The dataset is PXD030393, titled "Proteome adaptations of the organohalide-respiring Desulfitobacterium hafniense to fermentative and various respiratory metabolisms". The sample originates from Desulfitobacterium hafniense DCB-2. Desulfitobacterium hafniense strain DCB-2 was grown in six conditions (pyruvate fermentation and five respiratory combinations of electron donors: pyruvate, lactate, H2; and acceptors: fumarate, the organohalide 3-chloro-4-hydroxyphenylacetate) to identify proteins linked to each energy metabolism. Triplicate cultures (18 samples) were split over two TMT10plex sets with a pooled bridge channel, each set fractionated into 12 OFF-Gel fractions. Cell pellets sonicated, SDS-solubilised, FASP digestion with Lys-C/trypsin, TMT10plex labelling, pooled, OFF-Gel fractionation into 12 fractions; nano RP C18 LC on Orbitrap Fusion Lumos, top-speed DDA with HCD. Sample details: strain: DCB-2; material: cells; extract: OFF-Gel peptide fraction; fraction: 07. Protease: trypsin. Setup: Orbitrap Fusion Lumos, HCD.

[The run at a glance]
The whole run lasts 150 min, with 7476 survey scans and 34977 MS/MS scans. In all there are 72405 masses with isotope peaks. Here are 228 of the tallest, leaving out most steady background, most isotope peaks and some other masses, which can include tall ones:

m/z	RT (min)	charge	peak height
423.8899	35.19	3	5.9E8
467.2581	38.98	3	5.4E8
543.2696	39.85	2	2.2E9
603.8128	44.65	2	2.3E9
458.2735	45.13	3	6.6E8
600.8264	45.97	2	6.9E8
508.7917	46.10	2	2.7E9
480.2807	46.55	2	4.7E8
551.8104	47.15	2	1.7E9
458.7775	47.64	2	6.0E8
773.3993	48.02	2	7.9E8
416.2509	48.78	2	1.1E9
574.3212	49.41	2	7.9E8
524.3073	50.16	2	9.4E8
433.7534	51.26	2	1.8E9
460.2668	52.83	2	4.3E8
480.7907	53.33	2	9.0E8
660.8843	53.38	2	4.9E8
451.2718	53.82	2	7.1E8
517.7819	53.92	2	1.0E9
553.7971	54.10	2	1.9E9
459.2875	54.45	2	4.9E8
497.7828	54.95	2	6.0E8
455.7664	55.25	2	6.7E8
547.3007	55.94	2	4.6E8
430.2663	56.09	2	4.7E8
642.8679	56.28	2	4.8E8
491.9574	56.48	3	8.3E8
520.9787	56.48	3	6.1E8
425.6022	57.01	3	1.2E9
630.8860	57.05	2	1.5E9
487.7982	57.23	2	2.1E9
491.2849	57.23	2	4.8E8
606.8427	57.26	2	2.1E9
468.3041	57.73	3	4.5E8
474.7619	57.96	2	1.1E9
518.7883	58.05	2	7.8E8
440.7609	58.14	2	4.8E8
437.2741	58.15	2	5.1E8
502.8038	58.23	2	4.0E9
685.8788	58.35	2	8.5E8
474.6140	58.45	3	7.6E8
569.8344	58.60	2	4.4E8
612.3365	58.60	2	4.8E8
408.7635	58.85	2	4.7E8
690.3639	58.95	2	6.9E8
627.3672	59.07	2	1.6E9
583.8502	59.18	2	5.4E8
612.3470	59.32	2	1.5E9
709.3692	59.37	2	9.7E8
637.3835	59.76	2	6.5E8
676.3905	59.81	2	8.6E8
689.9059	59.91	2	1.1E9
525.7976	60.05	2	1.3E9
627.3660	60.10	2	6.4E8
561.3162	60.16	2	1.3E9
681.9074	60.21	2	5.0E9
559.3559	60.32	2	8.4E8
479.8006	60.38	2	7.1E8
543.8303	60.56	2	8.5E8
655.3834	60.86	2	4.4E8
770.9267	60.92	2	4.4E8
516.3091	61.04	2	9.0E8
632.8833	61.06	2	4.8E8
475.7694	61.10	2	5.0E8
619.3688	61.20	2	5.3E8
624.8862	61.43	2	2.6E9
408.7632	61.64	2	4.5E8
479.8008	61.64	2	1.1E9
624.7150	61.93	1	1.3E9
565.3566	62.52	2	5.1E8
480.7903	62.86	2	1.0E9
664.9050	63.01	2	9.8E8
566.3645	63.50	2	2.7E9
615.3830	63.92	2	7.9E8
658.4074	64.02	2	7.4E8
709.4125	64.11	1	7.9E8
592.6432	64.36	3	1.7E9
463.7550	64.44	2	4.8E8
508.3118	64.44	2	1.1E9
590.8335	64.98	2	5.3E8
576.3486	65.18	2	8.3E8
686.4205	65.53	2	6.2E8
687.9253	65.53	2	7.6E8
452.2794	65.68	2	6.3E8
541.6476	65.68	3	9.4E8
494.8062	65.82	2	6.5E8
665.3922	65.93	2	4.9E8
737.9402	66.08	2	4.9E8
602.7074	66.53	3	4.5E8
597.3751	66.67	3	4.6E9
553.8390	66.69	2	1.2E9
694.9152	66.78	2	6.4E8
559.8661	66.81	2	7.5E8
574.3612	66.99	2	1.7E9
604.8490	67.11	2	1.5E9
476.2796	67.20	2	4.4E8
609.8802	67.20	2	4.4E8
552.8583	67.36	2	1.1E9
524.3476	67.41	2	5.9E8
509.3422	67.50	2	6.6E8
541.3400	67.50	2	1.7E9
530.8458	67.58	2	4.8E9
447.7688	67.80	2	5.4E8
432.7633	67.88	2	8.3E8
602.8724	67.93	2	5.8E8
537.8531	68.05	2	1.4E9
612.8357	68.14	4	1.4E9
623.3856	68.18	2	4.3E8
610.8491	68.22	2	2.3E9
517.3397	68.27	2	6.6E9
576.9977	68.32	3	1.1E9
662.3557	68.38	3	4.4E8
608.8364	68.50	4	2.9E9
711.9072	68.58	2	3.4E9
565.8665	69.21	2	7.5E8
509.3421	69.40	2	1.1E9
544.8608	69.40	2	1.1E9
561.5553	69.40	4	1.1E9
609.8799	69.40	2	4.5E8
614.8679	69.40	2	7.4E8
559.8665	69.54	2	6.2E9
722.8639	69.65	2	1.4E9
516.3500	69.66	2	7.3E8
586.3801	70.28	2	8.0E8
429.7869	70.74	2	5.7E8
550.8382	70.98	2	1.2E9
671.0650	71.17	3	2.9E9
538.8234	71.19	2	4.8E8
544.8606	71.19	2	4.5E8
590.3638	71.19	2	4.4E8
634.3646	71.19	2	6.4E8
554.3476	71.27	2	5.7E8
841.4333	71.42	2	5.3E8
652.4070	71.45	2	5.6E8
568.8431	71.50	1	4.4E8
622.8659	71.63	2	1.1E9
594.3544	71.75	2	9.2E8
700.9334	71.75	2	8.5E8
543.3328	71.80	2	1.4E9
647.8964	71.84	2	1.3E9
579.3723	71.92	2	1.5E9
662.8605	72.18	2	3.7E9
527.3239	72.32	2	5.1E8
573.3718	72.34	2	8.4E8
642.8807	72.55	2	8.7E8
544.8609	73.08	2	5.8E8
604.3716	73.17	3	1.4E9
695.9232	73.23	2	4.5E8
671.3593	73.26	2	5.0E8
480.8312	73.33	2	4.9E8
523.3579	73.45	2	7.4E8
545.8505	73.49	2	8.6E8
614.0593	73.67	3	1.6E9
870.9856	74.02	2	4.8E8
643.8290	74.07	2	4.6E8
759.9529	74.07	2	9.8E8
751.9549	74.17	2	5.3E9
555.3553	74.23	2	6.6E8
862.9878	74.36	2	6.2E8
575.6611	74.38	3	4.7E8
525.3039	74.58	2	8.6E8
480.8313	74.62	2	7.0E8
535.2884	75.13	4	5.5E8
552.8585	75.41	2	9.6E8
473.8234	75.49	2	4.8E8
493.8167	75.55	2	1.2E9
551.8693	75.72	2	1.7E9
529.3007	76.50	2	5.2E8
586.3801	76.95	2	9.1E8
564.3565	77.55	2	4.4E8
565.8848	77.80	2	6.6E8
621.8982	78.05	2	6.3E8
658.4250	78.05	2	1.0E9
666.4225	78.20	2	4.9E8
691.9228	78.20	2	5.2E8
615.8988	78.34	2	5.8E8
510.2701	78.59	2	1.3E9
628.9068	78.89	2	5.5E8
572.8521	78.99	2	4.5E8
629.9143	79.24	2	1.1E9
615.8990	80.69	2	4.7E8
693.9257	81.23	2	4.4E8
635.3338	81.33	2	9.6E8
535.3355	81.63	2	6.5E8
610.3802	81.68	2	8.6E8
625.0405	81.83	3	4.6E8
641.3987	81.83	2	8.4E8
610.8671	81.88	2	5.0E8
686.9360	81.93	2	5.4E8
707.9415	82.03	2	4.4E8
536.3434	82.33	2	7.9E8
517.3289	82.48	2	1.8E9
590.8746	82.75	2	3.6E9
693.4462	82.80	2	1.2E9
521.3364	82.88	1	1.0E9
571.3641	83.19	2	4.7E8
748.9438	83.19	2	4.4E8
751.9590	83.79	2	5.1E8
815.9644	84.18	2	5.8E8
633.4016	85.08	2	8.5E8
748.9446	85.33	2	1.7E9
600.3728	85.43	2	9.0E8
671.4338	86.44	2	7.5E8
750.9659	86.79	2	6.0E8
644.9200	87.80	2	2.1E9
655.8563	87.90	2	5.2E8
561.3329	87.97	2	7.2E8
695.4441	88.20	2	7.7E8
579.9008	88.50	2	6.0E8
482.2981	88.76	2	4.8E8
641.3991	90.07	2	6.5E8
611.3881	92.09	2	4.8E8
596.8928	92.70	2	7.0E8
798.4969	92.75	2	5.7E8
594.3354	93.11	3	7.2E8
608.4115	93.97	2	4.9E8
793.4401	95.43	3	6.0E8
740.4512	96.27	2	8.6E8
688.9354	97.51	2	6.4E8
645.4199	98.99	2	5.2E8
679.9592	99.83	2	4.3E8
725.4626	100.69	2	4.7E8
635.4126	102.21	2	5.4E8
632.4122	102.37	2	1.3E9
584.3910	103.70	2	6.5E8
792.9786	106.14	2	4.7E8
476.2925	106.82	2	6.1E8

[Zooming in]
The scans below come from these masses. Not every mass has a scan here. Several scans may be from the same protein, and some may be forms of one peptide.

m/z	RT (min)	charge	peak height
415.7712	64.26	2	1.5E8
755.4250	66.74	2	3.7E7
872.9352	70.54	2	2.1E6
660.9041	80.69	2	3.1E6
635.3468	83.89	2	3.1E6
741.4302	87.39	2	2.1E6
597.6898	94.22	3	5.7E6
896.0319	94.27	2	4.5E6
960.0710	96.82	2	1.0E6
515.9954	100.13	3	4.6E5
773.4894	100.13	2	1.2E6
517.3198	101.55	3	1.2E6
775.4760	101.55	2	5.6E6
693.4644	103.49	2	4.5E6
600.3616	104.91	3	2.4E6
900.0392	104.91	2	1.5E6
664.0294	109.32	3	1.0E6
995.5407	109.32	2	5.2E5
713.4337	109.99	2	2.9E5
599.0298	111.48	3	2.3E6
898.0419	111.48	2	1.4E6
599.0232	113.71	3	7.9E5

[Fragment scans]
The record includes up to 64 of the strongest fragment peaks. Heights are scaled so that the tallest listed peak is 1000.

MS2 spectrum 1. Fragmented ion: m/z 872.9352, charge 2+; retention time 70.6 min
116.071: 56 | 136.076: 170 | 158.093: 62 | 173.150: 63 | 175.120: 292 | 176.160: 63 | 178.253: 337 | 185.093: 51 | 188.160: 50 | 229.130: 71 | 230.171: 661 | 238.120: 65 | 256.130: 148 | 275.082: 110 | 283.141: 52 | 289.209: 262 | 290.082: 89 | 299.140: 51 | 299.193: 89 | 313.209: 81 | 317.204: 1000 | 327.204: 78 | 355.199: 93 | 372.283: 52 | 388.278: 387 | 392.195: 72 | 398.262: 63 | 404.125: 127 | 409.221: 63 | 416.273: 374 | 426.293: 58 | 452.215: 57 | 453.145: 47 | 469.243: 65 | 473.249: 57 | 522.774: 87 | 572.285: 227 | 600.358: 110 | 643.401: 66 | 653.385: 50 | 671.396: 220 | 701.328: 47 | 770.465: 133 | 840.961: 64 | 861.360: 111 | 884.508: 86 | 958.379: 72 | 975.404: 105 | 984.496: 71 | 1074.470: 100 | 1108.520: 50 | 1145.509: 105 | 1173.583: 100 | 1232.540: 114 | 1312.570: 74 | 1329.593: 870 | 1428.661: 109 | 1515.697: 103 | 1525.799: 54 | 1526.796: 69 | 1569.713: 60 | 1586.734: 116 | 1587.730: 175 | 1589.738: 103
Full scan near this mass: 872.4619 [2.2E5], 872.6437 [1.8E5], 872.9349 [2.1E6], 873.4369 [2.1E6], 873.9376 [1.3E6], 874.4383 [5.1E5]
Possible peptides:
1) [TMT6plex]-SVPSAVNC[Carbamidomethyl]EYYAR (0.99)
Assigned peaks:
136.076  Imm-Y
158.093  y1-17
175.120  y1
185.093  internal PS
229.130  y2-17
230.171  intact tag
238.120  internal PSA-18
256.130  internal PSA
275.082  internal NC[Carbamidomethyl]
289.209  a1
290.082  internal C[Carbamidomethyl]E
317.204  b1
355.199  internal VPSA
388.278  a2
392.195  y3-17
398.262  b2-18
404.125  internal NC[Carbamidomethyl]E
409.221  y3
416.273  b2
453.145  internal C[Carbamidomethyl]EY
469.243  internal PSAVN
572.285  y4
600.358  b4
643.401  a5
653.385  b5-18
671.396  b5
701.328  y5
770.465  b6
861.360  y6
884.508  b7
958.379  y7-17
975.404  y7
1074.470  y8
1145.509  y9
1173.583  b9
1232.540  y10
1312.570  y11-17
1329.593  y11
1428.661  y12

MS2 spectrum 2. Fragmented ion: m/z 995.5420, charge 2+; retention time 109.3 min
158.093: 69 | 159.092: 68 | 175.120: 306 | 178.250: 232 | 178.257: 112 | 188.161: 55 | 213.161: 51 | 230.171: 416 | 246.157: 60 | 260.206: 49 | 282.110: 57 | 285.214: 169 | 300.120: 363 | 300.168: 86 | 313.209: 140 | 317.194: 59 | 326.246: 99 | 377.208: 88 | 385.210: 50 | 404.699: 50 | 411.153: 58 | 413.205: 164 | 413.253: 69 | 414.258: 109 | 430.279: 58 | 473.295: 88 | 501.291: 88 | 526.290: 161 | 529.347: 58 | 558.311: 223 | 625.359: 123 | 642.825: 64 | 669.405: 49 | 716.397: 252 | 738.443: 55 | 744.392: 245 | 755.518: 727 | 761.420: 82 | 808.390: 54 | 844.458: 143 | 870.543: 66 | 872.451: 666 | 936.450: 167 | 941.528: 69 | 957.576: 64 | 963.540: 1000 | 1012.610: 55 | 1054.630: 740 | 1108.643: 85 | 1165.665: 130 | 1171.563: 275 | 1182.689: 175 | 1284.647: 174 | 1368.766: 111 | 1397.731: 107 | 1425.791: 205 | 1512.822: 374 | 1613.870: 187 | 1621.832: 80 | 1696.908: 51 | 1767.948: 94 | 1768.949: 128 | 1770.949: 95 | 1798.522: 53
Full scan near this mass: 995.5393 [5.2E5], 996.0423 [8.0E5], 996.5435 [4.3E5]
Possible peptides:
1) [TMT6plex]-M[Oxidation]TSGWQPSDLIVIAAR (0.99)
Assigned peaks:
158.093  y1-17
159.092  Imm-W
175.120  y1
230.171  intact tag
246.157  y2
282.110  internal PSD-18
300.120  internal PSD
300.168  y3-17
317.194  y3
326.246  internal LIV
377.208  b1
413.205  internal PSDL
413.253  y4-17
414.258  b2-64
430.279  y4
501.291  b3-64
526.290  internal PSDLI
529.347  y5
558.311  b4-64
625.359  internal PSDLIV
744.392  b5-64
755.518  y7
808.390  b5
870.543  y8
872.451  b6-64
936.450  b6
957.576  y9
963.540  p-64^2
1054.630  y10
1165.665  y11-17
1171.563  b9-64
1182.689  y11
1284.647  b10-64
1368.766  y12
1397.731  b11-64
1425.791  y13
1512.822  y14
1613.870  y15

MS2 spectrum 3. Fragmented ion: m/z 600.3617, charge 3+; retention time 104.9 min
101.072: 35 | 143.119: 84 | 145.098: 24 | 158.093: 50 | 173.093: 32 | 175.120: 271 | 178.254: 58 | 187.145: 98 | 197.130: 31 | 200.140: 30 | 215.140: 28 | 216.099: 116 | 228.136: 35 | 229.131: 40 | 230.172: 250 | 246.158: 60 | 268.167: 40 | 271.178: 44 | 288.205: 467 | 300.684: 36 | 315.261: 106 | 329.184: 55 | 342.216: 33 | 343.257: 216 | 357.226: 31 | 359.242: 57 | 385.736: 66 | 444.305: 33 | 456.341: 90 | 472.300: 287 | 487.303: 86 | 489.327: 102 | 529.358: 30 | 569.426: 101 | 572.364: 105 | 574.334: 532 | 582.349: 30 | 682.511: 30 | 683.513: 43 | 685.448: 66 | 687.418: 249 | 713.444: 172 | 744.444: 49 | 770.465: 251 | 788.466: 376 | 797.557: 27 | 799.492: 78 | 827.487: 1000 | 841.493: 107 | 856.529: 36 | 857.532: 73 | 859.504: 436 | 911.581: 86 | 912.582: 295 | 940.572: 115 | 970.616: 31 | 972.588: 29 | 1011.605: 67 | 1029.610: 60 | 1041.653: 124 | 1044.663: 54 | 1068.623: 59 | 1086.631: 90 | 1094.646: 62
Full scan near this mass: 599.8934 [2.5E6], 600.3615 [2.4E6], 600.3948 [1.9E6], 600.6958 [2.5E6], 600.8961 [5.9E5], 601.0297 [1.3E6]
Possible peptides:
1) [TMT6plex]-LEQIGGIATISQIAR (0.99)
Assigned peaks:
101.072  Imm-Q
145.098  internal AT-28
158.093  y1-17
173.093  internal AT
175.120  y1
187.145  internal TI-28
197.130  internal TI-18
215.140  internal TI
216.099  internal SQ
228.136  internal IGG
229.131  y2-17
230.172  intact tag
246.158  y2
315.261  a1
329.184  internal ISQ
342.216  y3-17
343.257  b1
359.242  y3
444.305  a2
472.300  b2
487.303  y4
572.364  a3
574.334  y5
582.349  b3-18
685.448  a4
687.418  y6
713.444  b4
770.465  b5
788.466  y7
799.492  a6
827.487  b6
841.493  y8-18
859.504  y8
912.582  a7
940.572  b7
972.588  y9
1011.605  b8
1029.610  y10
1068.623  y11-18
1086.631  y11
1094.646  b9-18

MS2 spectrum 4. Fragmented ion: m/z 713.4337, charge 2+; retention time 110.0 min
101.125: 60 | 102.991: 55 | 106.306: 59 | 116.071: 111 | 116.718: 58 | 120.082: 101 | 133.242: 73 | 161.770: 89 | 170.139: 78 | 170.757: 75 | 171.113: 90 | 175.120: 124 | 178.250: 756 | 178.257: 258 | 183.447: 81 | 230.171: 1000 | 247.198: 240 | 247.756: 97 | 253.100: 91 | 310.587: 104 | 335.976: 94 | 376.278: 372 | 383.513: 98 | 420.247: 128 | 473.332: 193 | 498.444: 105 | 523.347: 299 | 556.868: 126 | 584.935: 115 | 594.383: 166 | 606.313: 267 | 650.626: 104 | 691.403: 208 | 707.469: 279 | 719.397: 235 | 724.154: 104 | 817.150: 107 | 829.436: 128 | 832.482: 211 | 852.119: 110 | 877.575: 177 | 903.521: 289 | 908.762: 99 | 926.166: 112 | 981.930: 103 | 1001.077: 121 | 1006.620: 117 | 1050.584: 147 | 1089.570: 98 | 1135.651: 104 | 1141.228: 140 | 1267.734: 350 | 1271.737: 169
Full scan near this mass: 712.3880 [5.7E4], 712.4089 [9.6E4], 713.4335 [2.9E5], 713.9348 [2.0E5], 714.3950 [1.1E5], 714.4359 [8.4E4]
Possible peptides:
1) [TMT6plex]-W[Trp->Kynurenin]EGILAFK[TMT6plex] (0.90)
Assigned peaks:
120.082  Imm-F
230.171  intact tag
376.278  y1
420.247  b1
523.347  y2
594.383  y3
606.313  b3
691.403  a4
707.469  y4
719.397  b4
832.482  b5
877.575  y6
903.521  b6
1006.620  y7
1050.584  b7

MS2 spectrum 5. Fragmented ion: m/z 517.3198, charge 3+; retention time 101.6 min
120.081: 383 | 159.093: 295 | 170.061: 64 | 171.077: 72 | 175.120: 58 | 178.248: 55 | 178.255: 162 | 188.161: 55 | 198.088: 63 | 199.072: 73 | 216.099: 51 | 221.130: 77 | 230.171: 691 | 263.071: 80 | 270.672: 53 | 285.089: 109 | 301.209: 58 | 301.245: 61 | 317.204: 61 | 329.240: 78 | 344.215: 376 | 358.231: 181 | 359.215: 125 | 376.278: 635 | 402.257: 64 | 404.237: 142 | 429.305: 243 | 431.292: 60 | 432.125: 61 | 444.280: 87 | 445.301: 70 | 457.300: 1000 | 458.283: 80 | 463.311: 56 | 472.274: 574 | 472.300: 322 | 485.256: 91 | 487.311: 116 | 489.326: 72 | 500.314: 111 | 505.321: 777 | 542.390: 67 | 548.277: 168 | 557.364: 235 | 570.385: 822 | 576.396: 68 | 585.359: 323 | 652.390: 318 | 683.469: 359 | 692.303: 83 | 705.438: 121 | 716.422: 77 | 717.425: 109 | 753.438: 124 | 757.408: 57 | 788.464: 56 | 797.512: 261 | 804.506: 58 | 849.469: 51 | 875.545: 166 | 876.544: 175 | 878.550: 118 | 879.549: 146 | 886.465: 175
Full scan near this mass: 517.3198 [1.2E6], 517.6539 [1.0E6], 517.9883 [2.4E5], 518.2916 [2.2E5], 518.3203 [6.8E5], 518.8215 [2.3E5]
Possible peptides:
1) [TMT6plex]-NILLNTFEK[TMT6plex] (0.99)
Assigned peaks:
120.081  Imm-F
198.088  internal NT-18
216.099  internal NT
230.171  intact tag
344.215  b1
376.278  y1
429.305  a2
457.300  b2
487.311  y2-18
505.321  y2
542.390  a3
570.385  b3
652.390  y3
683.469  b4
753.438  y4
797.512  b5
849.469  y5-18

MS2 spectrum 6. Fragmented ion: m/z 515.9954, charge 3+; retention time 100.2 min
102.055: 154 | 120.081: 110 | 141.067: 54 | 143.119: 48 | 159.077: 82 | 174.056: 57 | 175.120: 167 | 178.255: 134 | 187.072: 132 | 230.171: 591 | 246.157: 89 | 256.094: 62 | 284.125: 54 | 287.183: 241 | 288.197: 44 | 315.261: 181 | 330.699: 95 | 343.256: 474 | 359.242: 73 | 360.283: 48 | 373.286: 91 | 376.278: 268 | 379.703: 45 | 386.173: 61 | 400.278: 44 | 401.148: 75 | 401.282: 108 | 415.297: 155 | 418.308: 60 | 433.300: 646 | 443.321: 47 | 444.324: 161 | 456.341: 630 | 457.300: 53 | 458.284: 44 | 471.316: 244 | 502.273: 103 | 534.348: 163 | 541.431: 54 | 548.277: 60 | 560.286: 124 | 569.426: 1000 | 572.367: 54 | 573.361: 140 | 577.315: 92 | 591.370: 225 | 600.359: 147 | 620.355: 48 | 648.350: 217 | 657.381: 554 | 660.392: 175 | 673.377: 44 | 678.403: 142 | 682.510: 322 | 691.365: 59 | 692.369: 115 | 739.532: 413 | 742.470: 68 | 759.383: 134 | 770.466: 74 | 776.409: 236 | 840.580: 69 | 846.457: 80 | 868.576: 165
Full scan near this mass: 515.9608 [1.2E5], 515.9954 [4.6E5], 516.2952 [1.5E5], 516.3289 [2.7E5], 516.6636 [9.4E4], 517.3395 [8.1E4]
Possible peptides:
1) [TMT6plex]-ILLLGESGTGK[TMT6plex] (0.90)
Assigned peaks:
102.055  Imm-E
141.067  internal GT-18
159.077  internal GT
187.072  internal GE
230.171  intact tag
287.183  y4-18^2
315.261  a1
330.699  y5-18^2
343.256  b1
376.278  y1
433.300  y2
456.341  b2
534.348  y3
541.431  a3
569.426  b3
573.361  y4-18
591.370  y4
660.392  y5-18
678.403  y5
682.510  b4
739.532  b5
840.580  a6
846.457  y7-18
868.576  b6

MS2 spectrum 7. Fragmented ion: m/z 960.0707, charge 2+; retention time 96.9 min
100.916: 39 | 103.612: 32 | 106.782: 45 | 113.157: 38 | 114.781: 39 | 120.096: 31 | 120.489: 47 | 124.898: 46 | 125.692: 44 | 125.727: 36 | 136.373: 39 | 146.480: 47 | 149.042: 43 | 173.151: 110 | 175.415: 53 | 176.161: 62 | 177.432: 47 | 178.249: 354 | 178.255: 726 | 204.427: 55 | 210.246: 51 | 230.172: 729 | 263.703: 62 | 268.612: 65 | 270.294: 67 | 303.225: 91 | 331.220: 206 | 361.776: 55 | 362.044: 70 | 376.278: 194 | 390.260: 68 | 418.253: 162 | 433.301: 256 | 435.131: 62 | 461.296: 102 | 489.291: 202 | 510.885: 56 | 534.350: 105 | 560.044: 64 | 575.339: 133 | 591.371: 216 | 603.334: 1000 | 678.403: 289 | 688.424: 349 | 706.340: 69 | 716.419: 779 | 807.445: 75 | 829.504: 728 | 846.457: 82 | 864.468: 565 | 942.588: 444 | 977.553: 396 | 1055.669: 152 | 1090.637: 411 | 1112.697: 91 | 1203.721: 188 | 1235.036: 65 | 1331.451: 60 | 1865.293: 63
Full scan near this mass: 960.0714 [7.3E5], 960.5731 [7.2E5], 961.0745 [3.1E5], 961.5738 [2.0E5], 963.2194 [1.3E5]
Relative to scan 6, this peptide measures about 373.16 Da heavier. The peaks in common include scan 6's y1, y2, y3, y4 and y5. Shifted by that mass: that scan's b1 to 716.419 (b5 here), b2 to 829.504 (b6 here), b3 to 942.588 (b7 here), b4 to 1055.669 (b8 here), b5 to 1112.697 (b9 here).
Possible peptides:
1) [TMT6plex]-TSANILLLGESGTGK[TMT6plex] (0.99)
Assigned peaks:
230.172  intact tag
303.225  a1
331.220  b1
376.278  y1
390.260  a2
418.253  b2
433.301  y2
461.296  a3
489.291  b3
534.350  y3
575.339  a4
591.371  y4
603.334  b4
678.403  y5
688.424  a5
716.419  b5
807.445  y6
829.504  b6
846.457  y7-18
864.468  y7
942.588  b7
977.553  y8
1055.669  b8
1090.637  y9
1112.697  b9
1203.721  y10

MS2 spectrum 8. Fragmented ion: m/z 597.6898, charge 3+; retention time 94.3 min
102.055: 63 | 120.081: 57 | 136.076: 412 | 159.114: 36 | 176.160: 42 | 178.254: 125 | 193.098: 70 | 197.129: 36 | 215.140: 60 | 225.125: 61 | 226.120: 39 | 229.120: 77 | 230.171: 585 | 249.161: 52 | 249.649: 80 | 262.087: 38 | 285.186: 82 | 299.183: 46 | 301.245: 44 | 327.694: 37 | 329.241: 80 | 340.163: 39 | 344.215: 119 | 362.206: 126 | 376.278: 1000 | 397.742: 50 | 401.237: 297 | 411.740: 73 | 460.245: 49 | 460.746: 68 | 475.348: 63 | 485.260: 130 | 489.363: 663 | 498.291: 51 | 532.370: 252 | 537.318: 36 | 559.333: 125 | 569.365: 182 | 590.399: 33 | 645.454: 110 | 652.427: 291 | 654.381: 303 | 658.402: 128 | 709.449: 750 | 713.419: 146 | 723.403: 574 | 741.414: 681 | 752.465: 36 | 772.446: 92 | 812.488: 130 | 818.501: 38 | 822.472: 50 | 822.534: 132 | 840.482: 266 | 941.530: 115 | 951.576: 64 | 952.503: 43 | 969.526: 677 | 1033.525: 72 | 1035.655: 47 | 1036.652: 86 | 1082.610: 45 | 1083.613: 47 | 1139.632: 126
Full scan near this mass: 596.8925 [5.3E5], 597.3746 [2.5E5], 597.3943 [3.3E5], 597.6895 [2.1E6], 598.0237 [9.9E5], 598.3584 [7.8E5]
Possible peptides:
1) [TMT6plex]-NGPVGSVELGYLK[TMT6plex] (0.99)
Assigned peaks:
102.055  Imm-E
136.076  Imm-Y
197.129  internal PV
229.120  internal VE
230.171  intact tag
344.215  b1
376.278  y1
401.237  b2
489.363  y2
498.291  b3
652.427  y3
654.381  b5
709.449  y4
713.419  a6
723.403  b6-18
741.414  b6
812.488  a7
822.472  b7-18
822.534  y5
840.482  b7
941.530  a8
951.576  y6
952.503  b8-17
969.526  b8
1082.610  b9
1083.613  b9 M+1
1139.632  b10

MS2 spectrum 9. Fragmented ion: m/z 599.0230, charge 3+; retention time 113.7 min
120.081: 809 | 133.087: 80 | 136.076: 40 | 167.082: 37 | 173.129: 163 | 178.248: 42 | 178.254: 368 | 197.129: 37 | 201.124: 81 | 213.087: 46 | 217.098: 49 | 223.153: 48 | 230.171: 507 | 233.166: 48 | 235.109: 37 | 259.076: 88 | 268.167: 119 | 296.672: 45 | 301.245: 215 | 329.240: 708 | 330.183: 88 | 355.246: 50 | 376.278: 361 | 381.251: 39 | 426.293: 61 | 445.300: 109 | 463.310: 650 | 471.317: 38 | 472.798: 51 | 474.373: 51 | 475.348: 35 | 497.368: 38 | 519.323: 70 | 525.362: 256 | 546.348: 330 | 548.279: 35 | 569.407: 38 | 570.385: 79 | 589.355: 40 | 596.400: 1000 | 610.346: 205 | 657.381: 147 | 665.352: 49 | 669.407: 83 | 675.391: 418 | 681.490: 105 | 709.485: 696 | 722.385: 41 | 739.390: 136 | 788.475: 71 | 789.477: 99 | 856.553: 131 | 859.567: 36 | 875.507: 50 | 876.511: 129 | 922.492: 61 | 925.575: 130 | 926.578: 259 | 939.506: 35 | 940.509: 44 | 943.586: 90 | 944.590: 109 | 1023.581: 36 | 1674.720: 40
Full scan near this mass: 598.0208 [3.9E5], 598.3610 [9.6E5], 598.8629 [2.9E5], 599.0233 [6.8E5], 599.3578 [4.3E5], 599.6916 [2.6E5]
Possible peptides:
1) [TMT6plex]-VPVALFSLEM[Oxidation]SK[TMT6plex] (0.99)
Assigned peaks:
120.081  Imm-F
173.129  internal SL-28
197.129  internal PV
201.124  internal SL
217.098  internal FS-18
223.153  y2-18^2
230.171  intact tag
235.109  internal FS
268.167  internal PVA
296.672  y3-18^2
301.245  a1
329.240  b1
376.278  y1
381.251  internal PVAL
426.293  b2
445.300  y2-18
463.310  y2
497.368  a3
525.362  b3
546.348  y3-64
596.400  b4
610.346  y3
675.391  y4-64
681.490  a5
709.485  b5
739.390  y4
788.475  y5-64
856.553  b6
875.507  y6-64
925.575  b7-18
939.506  y6
943.586  b7

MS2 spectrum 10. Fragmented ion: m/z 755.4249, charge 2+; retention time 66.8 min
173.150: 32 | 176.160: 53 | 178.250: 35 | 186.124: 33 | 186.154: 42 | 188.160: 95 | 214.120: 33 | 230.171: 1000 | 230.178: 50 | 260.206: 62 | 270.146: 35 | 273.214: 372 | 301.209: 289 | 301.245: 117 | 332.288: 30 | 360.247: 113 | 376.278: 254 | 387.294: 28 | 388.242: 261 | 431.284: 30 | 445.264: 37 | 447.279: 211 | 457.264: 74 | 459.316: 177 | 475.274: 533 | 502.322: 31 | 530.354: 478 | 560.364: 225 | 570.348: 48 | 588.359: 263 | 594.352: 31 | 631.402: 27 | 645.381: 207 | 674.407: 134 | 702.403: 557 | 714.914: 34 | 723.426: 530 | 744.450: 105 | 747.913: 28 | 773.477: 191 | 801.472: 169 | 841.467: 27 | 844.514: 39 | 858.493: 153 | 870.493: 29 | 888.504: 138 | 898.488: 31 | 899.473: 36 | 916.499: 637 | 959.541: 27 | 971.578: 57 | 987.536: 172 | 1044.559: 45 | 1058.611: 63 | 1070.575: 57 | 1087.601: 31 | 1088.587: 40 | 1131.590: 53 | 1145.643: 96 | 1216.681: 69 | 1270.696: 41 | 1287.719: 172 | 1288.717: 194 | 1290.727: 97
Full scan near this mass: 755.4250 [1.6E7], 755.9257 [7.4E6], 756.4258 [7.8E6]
Possible peptides:
1) [TMT6plex]-ASSINVDAM[Oxidation]K[TMT6plex] (0.99)
Assigned peaks:
186.124  internal NV-28
214.120  internal NV
230.171  intact tag
273.214  a1
301.209  b1
360.247  a2
376.278  y1
388.242  b2
447.279  a3
457.264  b3-18
459.316  y2-64
475.274  b3
530.354  y3-64
560.364  a4
570.348  b4-18
588.359  b4
594.352  y3
645.381  y4-64
674.407  a5
702.403  b5
723.426  p-64^2
744.450  y5-64
773.477  a6
801.472  b6
858.493  y6-64
888.504  a7
898.488  b7-18
899.473  b7-17
916.499  b7
959.541  a8
971.578  y7-64
987.536  b8
1058.611  y8-64
1070.575  b9-64
1145.643  y9-64

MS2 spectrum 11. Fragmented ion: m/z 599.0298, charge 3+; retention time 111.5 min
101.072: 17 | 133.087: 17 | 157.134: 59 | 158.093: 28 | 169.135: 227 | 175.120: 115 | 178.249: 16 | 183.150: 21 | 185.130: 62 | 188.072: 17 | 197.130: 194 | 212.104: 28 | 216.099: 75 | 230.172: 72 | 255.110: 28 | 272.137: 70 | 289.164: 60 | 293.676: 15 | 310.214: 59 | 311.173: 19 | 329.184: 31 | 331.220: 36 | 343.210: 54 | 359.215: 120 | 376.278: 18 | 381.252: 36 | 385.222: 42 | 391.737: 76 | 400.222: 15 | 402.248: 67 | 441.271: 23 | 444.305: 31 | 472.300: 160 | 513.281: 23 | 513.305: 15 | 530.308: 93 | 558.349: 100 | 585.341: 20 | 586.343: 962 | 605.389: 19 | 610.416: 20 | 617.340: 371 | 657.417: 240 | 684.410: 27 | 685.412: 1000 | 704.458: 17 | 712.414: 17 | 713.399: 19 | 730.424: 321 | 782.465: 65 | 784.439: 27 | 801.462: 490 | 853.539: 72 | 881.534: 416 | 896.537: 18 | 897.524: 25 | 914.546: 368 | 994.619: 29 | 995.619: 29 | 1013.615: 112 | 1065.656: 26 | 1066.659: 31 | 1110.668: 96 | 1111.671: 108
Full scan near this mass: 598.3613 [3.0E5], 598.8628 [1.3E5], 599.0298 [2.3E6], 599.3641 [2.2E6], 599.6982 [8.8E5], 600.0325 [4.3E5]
Possible peptides:
1) [TMT6plex]-ELNVPVIALSQLNR (0.99)
Assigned peaks:
101.072  Imm-Q
157.134  internal IA-28
158.093  y1-17
169.135  internal VP-28
175.120  y1
185.130  internal IA
197.130  internal VP
216.099  internal SQ
230.172  intact tag
272.137  y2-17
289.164  y2
310.214  internal PVI
311.173  internal NVP
329.184  internal LSQ
331.220  a1
359.215  b1
381.252  internal PVIA
385.222  y3-17
400.222  internal ALSQ
402.248  y3
444.305  a2
472.300  b2
513.281  y4-17
530.308  y4
558.349  a3
586.343  b3
617.340  y5
657.417  a4
685.412  b4
712.414  y6-18
713.399  y6-17
730.424  y6
782.465  b5
784.439  y7-17
801.462  y7
853.539  a6
881.534  b6
896.537  y8-18
897.524  y8-17
914.546  y8
994.619  b7
995.619  b7 M+1
1013.615  y9
1065.656  b8
1066.659  b8 M+1
1110.668  y10
1111.671  y10 M+1

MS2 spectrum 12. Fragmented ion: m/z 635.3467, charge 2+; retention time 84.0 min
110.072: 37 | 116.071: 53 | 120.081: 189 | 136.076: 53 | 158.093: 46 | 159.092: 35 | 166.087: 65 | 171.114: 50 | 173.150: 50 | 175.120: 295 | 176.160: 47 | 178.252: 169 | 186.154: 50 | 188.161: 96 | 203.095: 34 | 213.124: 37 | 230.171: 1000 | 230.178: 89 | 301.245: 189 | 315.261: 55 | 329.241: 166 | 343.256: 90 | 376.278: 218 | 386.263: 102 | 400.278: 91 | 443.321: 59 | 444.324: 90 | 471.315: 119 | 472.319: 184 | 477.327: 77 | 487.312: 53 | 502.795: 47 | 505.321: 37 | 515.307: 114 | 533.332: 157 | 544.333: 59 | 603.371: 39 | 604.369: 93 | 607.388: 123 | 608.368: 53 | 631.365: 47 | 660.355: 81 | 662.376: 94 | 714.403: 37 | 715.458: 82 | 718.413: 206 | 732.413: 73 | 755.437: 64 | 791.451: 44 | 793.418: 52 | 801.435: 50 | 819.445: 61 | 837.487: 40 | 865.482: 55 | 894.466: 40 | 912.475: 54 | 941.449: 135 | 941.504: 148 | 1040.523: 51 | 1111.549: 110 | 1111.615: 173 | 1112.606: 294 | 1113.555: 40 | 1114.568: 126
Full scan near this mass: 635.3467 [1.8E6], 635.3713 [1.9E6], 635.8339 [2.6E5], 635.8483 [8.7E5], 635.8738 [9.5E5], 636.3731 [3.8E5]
Possible peptides:
1) [TMT6plex]-VGFANFTER (0.99)
Assigned peaks:
120.081  Imm-F
158.093  y1-17
175.120  y1
230.171  intact tag
301.245  a1
329.241  b1
386.263  b2
533.332  b3
604.369  b4
718.413  b5
837.487  a6
865.482  b6
941.449  y8

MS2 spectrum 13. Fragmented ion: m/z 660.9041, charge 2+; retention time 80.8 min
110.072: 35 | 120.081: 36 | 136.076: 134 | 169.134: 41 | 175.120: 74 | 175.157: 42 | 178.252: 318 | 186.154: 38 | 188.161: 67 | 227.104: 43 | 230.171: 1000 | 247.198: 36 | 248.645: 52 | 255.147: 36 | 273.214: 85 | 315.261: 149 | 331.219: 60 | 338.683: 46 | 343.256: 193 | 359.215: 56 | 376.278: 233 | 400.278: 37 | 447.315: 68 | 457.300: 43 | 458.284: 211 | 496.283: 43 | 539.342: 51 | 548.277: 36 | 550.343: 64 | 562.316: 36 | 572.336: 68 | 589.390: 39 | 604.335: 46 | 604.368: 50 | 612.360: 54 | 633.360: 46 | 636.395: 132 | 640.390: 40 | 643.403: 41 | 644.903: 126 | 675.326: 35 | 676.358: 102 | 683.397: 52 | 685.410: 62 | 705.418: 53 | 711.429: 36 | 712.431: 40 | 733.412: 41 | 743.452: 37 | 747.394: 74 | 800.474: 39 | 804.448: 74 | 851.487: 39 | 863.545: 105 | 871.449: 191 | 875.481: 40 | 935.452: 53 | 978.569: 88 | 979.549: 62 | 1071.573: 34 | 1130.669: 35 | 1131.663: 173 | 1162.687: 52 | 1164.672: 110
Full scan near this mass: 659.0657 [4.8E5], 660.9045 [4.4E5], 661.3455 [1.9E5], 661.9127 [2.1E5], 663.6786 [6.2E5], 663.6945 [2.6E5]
Possible peptides:
1) [TMT6plex]-LAGVDPYK[TMT6plex] (0.90)
Assigned peaks:
136.076  Imm-Y
230.171  intact tag
315.261  a1
343.256  b1
376.278  y1
539.342  y2
636.395  y3
685.410  b5
733.412  y4-18

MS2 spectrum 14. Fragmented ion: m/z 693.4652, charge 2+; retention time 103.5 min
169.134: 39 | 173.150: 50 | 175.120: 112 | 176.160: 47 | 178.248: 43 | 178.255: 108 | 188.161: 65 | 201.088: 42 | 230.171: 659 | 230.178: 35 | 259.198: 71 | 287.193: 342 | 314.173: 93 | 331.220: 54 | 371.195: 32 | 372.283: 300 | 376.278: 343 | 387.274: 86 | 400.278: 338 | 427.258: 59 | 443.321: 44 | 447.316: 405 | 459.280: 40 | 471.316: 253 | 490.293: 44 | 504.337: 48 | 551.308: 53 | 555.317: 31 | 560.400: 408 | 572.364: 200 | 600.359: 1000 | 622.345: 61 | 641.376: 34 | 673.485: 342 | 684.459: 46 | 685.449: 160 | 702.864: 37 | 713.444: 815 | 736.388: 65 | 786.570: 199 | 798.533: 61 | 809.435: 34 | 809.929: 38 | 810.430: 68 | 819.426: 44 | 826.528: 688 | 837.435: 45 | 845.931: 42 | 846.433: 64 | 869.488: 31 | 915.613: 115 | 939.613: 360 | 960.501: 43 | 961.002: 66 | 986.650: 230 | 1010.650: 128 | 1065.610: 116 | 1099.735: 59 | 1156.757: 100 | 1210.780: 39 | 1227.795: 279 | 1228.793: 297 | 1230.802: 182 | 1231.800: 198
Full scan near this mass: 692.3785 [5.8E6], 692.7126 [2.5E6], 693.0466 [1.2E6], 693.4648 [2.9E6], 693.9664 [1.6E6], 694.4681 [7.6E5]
Possible peptides:
1) [TMT6plex]-GIAEIIIAK[TMT6plex] (0.99)
Assigned peaks:
201.088  internal AE
230.171  intact tag
259.198  a1
287.193  b1
314.173  internal IAE
372.283  a2
376.278  y1
400.278  b2
427.258  internal IAEI
443.321  a3
447.316  y2
471.316  b3
560.400  y3
572.364  a4
600.359  b4
673.485  y4
684.459  p-18^2
685.449  a5
713.444  b5
786.570  y5
798.533  a6
826.528  b6
915.613  y6
939.613  b7
986.650  y7
1010.650  b8
1099.735  y8

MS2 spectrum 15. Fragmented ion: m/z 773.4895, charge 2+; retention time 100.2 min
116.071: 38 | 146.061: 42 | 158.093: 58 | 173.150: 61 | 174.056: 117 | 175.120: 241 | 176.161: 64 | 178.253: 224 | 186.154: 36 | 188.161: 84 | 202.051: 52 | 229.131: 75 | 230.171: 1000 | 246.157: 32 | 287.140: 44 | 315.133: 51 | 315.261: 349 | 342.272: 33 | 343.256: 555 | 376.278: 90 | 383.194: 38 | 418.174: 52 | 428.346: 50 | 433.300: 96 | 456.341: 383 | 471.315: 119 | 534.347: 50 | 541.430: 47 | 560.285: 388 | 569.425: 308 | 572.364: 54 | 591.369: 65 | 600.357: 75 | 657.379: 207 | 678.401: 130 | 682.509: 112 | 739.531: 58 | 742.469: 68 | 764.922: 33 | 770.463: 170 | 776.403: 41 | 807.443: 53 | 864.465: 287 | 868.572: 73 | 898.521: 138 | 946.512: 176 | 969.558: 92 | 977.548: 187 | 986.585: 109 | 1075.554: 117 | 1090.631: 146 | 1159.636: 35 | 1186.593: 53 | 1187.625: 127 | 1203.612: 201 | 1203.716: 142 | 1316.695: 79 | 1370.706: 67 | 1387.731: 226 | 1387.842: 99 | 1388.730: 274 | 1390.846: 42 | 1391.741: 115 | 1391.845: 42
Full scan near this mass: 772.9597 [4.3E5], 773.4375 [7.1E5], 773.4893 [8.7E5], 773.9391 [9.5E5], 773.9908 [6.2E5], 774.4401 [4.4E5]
The same neutral mass as scan 6, at another charge and at about the same time. Shared peaks include scan 6's b4, b5, b6, y1, y2, y3, y4 and y5.
Possible peptides:
1) [TMT6plex]-ILLLGESGTGK[TMT6plex] (0.90)
Assigned peaks:
230.171  intact tag
315.261  a1
343.256  b1
376.278  y1
428.346  a2
433.300  y2
456.341  b2
534.347  y3
541.430  a3
569.425  b3
591.369  y4
678.401  y5
682.509  b4
739.531  b5
807.443  y6
864.465  y7
868.572  b6
977.548  y8
1090.631  y9
1203.716  y10

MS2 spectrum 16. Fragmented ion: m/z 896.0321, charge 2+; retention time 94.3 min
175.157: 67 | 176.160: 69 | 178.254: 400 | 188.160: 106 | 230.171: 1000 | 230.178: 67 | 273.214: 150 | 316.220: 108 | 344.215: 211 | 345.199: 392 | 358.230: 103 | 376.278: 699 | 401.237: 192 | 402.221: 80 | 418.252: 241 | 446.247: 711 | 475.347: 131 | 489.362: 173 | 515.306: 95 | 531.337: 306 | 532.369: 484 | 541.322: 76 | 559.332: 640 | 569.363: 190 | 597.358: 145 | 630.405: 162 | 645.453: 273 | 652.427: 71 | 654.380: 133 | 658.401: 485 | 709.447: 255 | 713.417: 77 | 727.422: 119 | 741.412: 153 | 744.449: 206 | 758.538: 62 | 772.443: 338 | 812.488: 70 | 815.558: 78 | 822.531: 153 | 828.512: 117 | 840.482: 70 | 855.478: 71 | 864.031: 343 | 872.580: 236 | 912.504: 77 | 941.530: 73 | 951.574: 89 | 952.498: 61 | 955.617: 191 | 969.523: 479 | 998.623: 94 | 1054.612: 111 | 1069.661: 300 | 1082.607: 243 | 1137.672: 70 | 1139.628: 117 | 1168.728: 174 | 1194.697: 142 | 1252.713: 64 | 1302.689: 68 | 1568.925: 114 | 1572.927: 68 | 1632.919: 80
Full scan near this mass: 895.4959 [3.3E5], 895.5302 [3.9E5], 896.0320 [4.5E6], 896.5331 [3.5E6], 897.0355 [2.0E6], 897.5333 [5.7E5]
Same neutral mass as scan 8, at another charge and at about the same time. The peaks in common include scan 8's b9, b10, y1, y2, y3, y4, y5 and y6.
Possible peptides:
1) [TMT6plex]-NGPVGSVELGYLK[TMT6plex] (0.99)
Assigned peaks:
230.171  intact tag
316.220  a1
344.215  b1
376.278  y1
401.237  b2
489.362  y2
569.363  a4
597.358  b4
652.427  y3
654.380  b5
709.447  y4
713.417  a6
741.412  b6
812.488  a7
822.531  y5
840.482  b7
941.530  a8
951.574  y6
952.498  b8-17
969.523  b8
1054.612  a9
1082.607  b9
1137.672  y8
1139.628  b10
1194.697  y9
1302.689  b11

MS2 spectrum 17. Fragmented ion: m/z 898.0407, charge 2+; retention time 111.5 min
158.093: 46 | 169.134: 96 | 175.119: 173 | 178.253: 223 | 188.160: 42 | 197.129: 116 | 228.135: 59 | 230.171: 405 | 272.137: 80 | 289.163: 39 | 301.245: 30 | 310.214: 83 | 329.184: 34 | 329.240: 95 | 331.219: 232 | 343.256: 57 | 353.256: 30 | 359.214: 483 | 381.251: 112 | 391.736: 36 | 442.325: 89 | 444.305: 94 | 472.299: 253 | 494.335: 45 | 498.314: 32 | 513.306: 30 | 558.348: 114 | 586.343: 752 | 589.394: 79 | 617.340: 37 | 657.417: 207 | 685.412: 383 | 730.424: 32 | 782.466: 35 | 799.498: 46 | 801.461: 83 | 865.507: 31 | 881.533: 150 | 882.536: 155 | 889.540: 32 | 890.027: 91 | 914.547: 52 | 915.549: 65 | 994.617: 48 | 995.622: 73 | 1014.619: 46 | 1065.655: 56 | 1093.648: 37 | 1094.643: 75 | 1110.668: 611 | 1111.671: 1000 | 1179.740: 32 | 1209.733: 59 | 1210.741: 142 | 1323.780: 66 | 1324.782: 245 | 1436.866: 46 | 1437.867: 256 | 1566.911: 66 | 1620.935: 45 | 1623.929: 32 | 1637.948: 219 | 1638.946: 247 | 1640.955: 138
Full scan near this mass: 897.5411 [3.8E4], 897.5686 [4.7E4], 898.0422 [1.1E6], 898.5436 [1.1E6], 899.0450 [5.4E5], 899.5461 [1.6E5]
The same neutral mass as scan 11, in a different charge state and at about the same time. Shared peaks include scan 11's b8, y1, y2, y5, y6, y7, y8 and y10.
Possible peptides:
1) [TMT6plex]-ELNVPVIALSQLNR (0.99)
Assigned peaks:
158.093  y1-17
169.134  internal VP-28
175.119  y1
197.129  internal VP
228.135  internal LN
230.171  intact tag
272.137  y2-17
289.163  y2
310.214  internal PVI
329.184  internal LSQ
331.219  a1
359.214  b1
381.251  internal PVIA
444.305  a2
472.299  b2
494.335  internal PVIAL
558.348  a3
586.343  b3
617.340  y5
657.417  a4
685.412  b4
730.424  y6
782.466  b5
801.461  y7
881.533  b6
882.536  b6 M+1
914.547  y8
994.617  b7
1065.655  b8
1093.648  y10-17
1110.668  y10
1209.733  y11
1323.780  y12
1436.866  y13

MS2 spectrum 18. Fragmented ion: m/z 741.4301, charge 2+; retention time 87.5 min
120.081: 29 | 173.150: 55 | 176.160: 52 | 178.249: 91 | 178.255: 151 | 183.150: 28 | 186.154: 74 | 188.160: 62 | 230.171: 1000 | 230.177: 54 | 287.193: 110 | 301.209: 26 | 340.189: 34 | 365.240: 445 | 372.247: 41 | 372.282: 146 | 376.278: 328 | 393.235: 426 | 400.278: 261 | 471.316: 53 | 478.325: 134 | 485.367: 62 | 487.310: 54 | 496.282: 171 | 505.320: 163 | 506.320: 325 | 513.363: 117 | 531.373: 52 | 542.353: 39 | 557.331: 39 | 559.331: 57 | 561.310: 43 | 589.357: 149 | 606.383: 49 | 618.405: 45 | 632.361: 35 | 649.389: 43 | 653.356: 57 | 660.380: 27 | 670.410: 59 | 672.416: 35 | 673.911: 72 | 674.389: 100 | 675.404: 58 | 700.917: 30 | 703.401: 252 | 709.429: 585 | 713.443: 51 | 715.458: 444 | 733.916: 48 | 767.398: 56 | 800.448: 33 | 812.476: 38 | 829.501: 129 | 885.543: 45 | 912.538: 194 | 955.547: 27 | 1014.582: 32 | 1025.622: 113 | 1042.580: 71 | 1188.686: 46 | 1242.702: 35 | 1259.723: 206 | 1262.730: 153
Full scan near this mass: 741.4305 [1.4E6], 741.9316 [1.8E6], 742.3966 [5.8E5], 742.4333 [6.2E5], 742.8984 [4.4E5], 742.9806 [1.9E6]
Possible peptides:
1) [TMT6plex]-YLM[Oxidation]NPLEK[TMT6plex] (0.99)
Assigned peaks:
230.171  intact tag
340.189  internal PLE
365.240  a1
376.278  y1
393.235  b1
478.325  a2
487.310  y2-18
505.320  y2
506.320  b2
589.357  b3-64
618.405  y3
653.356  b3
703.401  b4-64
709.429  p-64^2
715.458  y4
767.398  b4
812.476  y5-17
829.501  y5
912.538  y6-64
1025.622  y7-64
1042.580  b7-64

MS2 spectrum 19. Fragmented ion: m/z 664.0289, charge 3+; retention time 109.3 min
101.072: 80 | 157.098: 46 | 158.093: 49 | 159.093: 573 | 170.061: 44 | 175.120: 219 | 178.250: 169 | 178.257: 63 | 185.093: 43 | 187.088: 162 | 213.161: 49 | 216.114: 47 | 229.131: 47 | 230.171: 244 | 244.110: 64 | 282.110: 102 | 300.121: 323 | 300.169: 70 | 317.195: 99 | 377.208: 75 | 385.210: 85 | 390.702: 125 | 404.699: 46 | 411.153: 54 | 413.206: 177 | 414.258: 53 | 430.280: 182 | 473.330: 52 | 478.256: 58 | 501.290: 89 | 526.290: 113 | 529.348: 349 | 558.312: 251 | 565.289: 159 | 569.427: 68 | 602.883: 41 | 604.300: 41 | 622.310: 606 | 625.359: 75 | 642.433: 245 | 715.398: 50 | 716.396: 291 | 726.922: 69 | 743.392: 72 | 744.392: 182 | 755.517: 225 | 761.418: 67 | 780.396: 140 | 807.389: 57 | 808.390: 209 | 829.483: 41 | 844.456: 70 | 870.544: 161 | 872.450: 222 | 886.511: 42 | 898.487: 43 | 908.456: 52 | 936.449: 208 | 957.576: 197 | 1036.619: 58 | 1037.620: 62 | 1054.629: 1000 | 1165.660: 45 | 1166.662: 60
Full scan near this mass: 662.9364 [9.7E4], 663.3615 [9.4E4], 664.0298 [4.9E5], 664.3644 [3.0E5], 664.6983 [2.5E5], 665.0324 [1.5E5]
The same neutral mass as scan 2, in a different charge state and at about the same time. Shared peaks include scan 2's y1, y3, y4, y5, y7, y8, y9 and y10.
Possible peptides:
1) [TMT6plex]-M[Oxidation]TSGWQPSDLIVIAAR (0.99)
Assigned peaks:
101.072  Imm-Q
157.098  internal PS-28
158.093  y1-17
159.093  Imm-W
175.120  y1
185.093  internal PS
213.161  internal IV
216.114  internal GW-28
229.131  y2-17
230.171  intact tag
244.110  internal GW
282.110  internal PSD-18
300.121  internal PSD
300.169  y3-17
317.195  y3
377.208  b1
413.206  internal PSDL
414.258  b2-64
430.280  y4
478.256  b2
501.290  b3-64
526.290  internal PSDLI
529.348  y5
558.312  b4-64
565.289  b3
604.300  b4-18
622.310  b4
625.359  internal PSDLIV
642.433  y6
744.392  b5-64
755.517  y7
780.396  a5
808.390  b5
870.544  y8
872.450  b6-64
908.456  a6
936.449  b6
957.576  y9
1036.619  y10-18
1037.620  y10-18 M+1
1054.629  y10
1165.660  y11-17
1166.662  y11-17 M+1

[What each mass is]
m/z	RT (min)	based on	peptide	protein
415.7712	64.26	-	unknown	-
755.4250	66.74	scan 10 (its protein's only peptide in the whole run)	[TMT6plex]-ASSINVDAM[Oxidation]K[TMT6plex]	Inner-membrane translocator (B8FR71) (rests on one peptide)
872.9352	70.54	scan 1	[TMT6plex]-SVPSAVNC[Carbamidomethyl]EYYAR	Replicative DNA helicase (B8G0I7)
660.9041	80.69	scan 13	[TMT6plex]-LAGVDPYK[TMT6plex]	Sigma54 specific transcriptional regulator, Fis family (B8FQQ1)
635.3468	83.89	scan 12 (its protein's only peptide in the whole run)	[TMT6plex]-VGFANFTER	Arsenite methyltransferase (B8G075) (rests on one peptide)
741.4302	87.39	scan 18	[TMT6plex]-YLM[Oxidation]NPLEK[TMT6plex]	Sigma54 specific transcriptional regulator, Fis family (B8FQQ1)
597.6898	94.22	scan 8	[TMT6plex]-NGPVGSVELGYLK[TMT6plex]	Replicative DNA helicase (B8G0I7)
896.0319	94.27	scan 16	[TMT6plex]-NGPVGSVELGYLK[TMT6plex]	Replicative DNA helicase (B8G0I7)
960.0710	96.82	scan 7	[TMT6plex]-TSANILLLGESGTGK[TMT6plex]	Sigma54 specific transcriptional regulator, Fis family (B8FQQ1)
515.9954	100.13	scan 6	[TMT6plex]-ILLLGESGTGK[TMT6plex]	Sigma54 specific transcriptional regulator, Fis family (B8FQQ1)
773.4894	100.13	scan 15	[TMT6plex]-ILLLGESGTGK[TMT6plex]	Sigma54 specific transcriptional regulator, Fis family (B8FQQ1)
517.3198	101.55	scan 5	[TMT6plex]-NILLNTFEK[TMT6plex]	Replicative DNA helicase (B8G0I7)
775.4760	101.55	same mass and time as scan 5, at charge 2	[TMT6plex]-NILLNTFEK[TMT6plex]	Replicative DNA helicase (B8G0I7)
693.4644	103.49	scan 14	[TMT6plex]-GIAEIIIAK[TMT6plex]	Replicative DNA helicase (B8G0I7)
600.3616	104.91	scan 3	[TMT6plex]-LEQIGGIATISQIAR	Replicative DNA helicase (B8G0I7)
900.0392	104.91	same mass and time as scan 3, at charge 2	[TMT6plex]-LEQIGGIATISQIAR	Replicative DNA helicase (B8G0I7)
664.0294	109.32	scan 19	[TMT6plex]-M[Oxidation]TSGWQPSDLIVIAAR	Replicative DNA helicase (B8G0I7)
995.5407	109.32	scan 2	[TMT6plex]-M[Oxidation]TSGWQPSDLIVIAAR	Replicative DNA helicase (B8G0I7)
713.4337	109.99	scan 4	[TMT6plex]-W[Trp->Kynurenin]EGILAFK[TMT6plex]	Sigma54 specific transcriptional regulator, Fis family (B8FQQ1)
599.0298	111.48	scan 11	[TMT6plex]-ELNVPVIALSQLNR	Replicative DNA helicase (B8G0I7)
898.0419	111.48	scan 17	[TMT6plex]-ELNVPVIALSQLNR	Replicative DNA helicase (B8G0I7)
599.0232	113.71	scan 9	[TMT6plex]-VPVALFSLEM[Oxidation]SK[TMT6plex]	Replicative DNA helicase (B8G0I7)

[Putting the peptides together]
- Scans 1, 2, 3, 5, 8, 9, 11, 14, 16, 17 and 19: 8 peptides of Replicative DNA helicase (Dhaf_4929, B8G0I7). These scans cover residues 77-104, 161-169, 193-208, 230-241, 348-361, 406-414 and 417-429 of its 444 residues.
- Scans 4, 6, 7, 13, 15 and 18: 5 peptides of Sigma54 specific transcriptional regulator, Fis family (Dhaf_1900, B8FQQ1). These scans cover residues 26-33, 63-70, 132-139 and 420-434 of its 717 residues.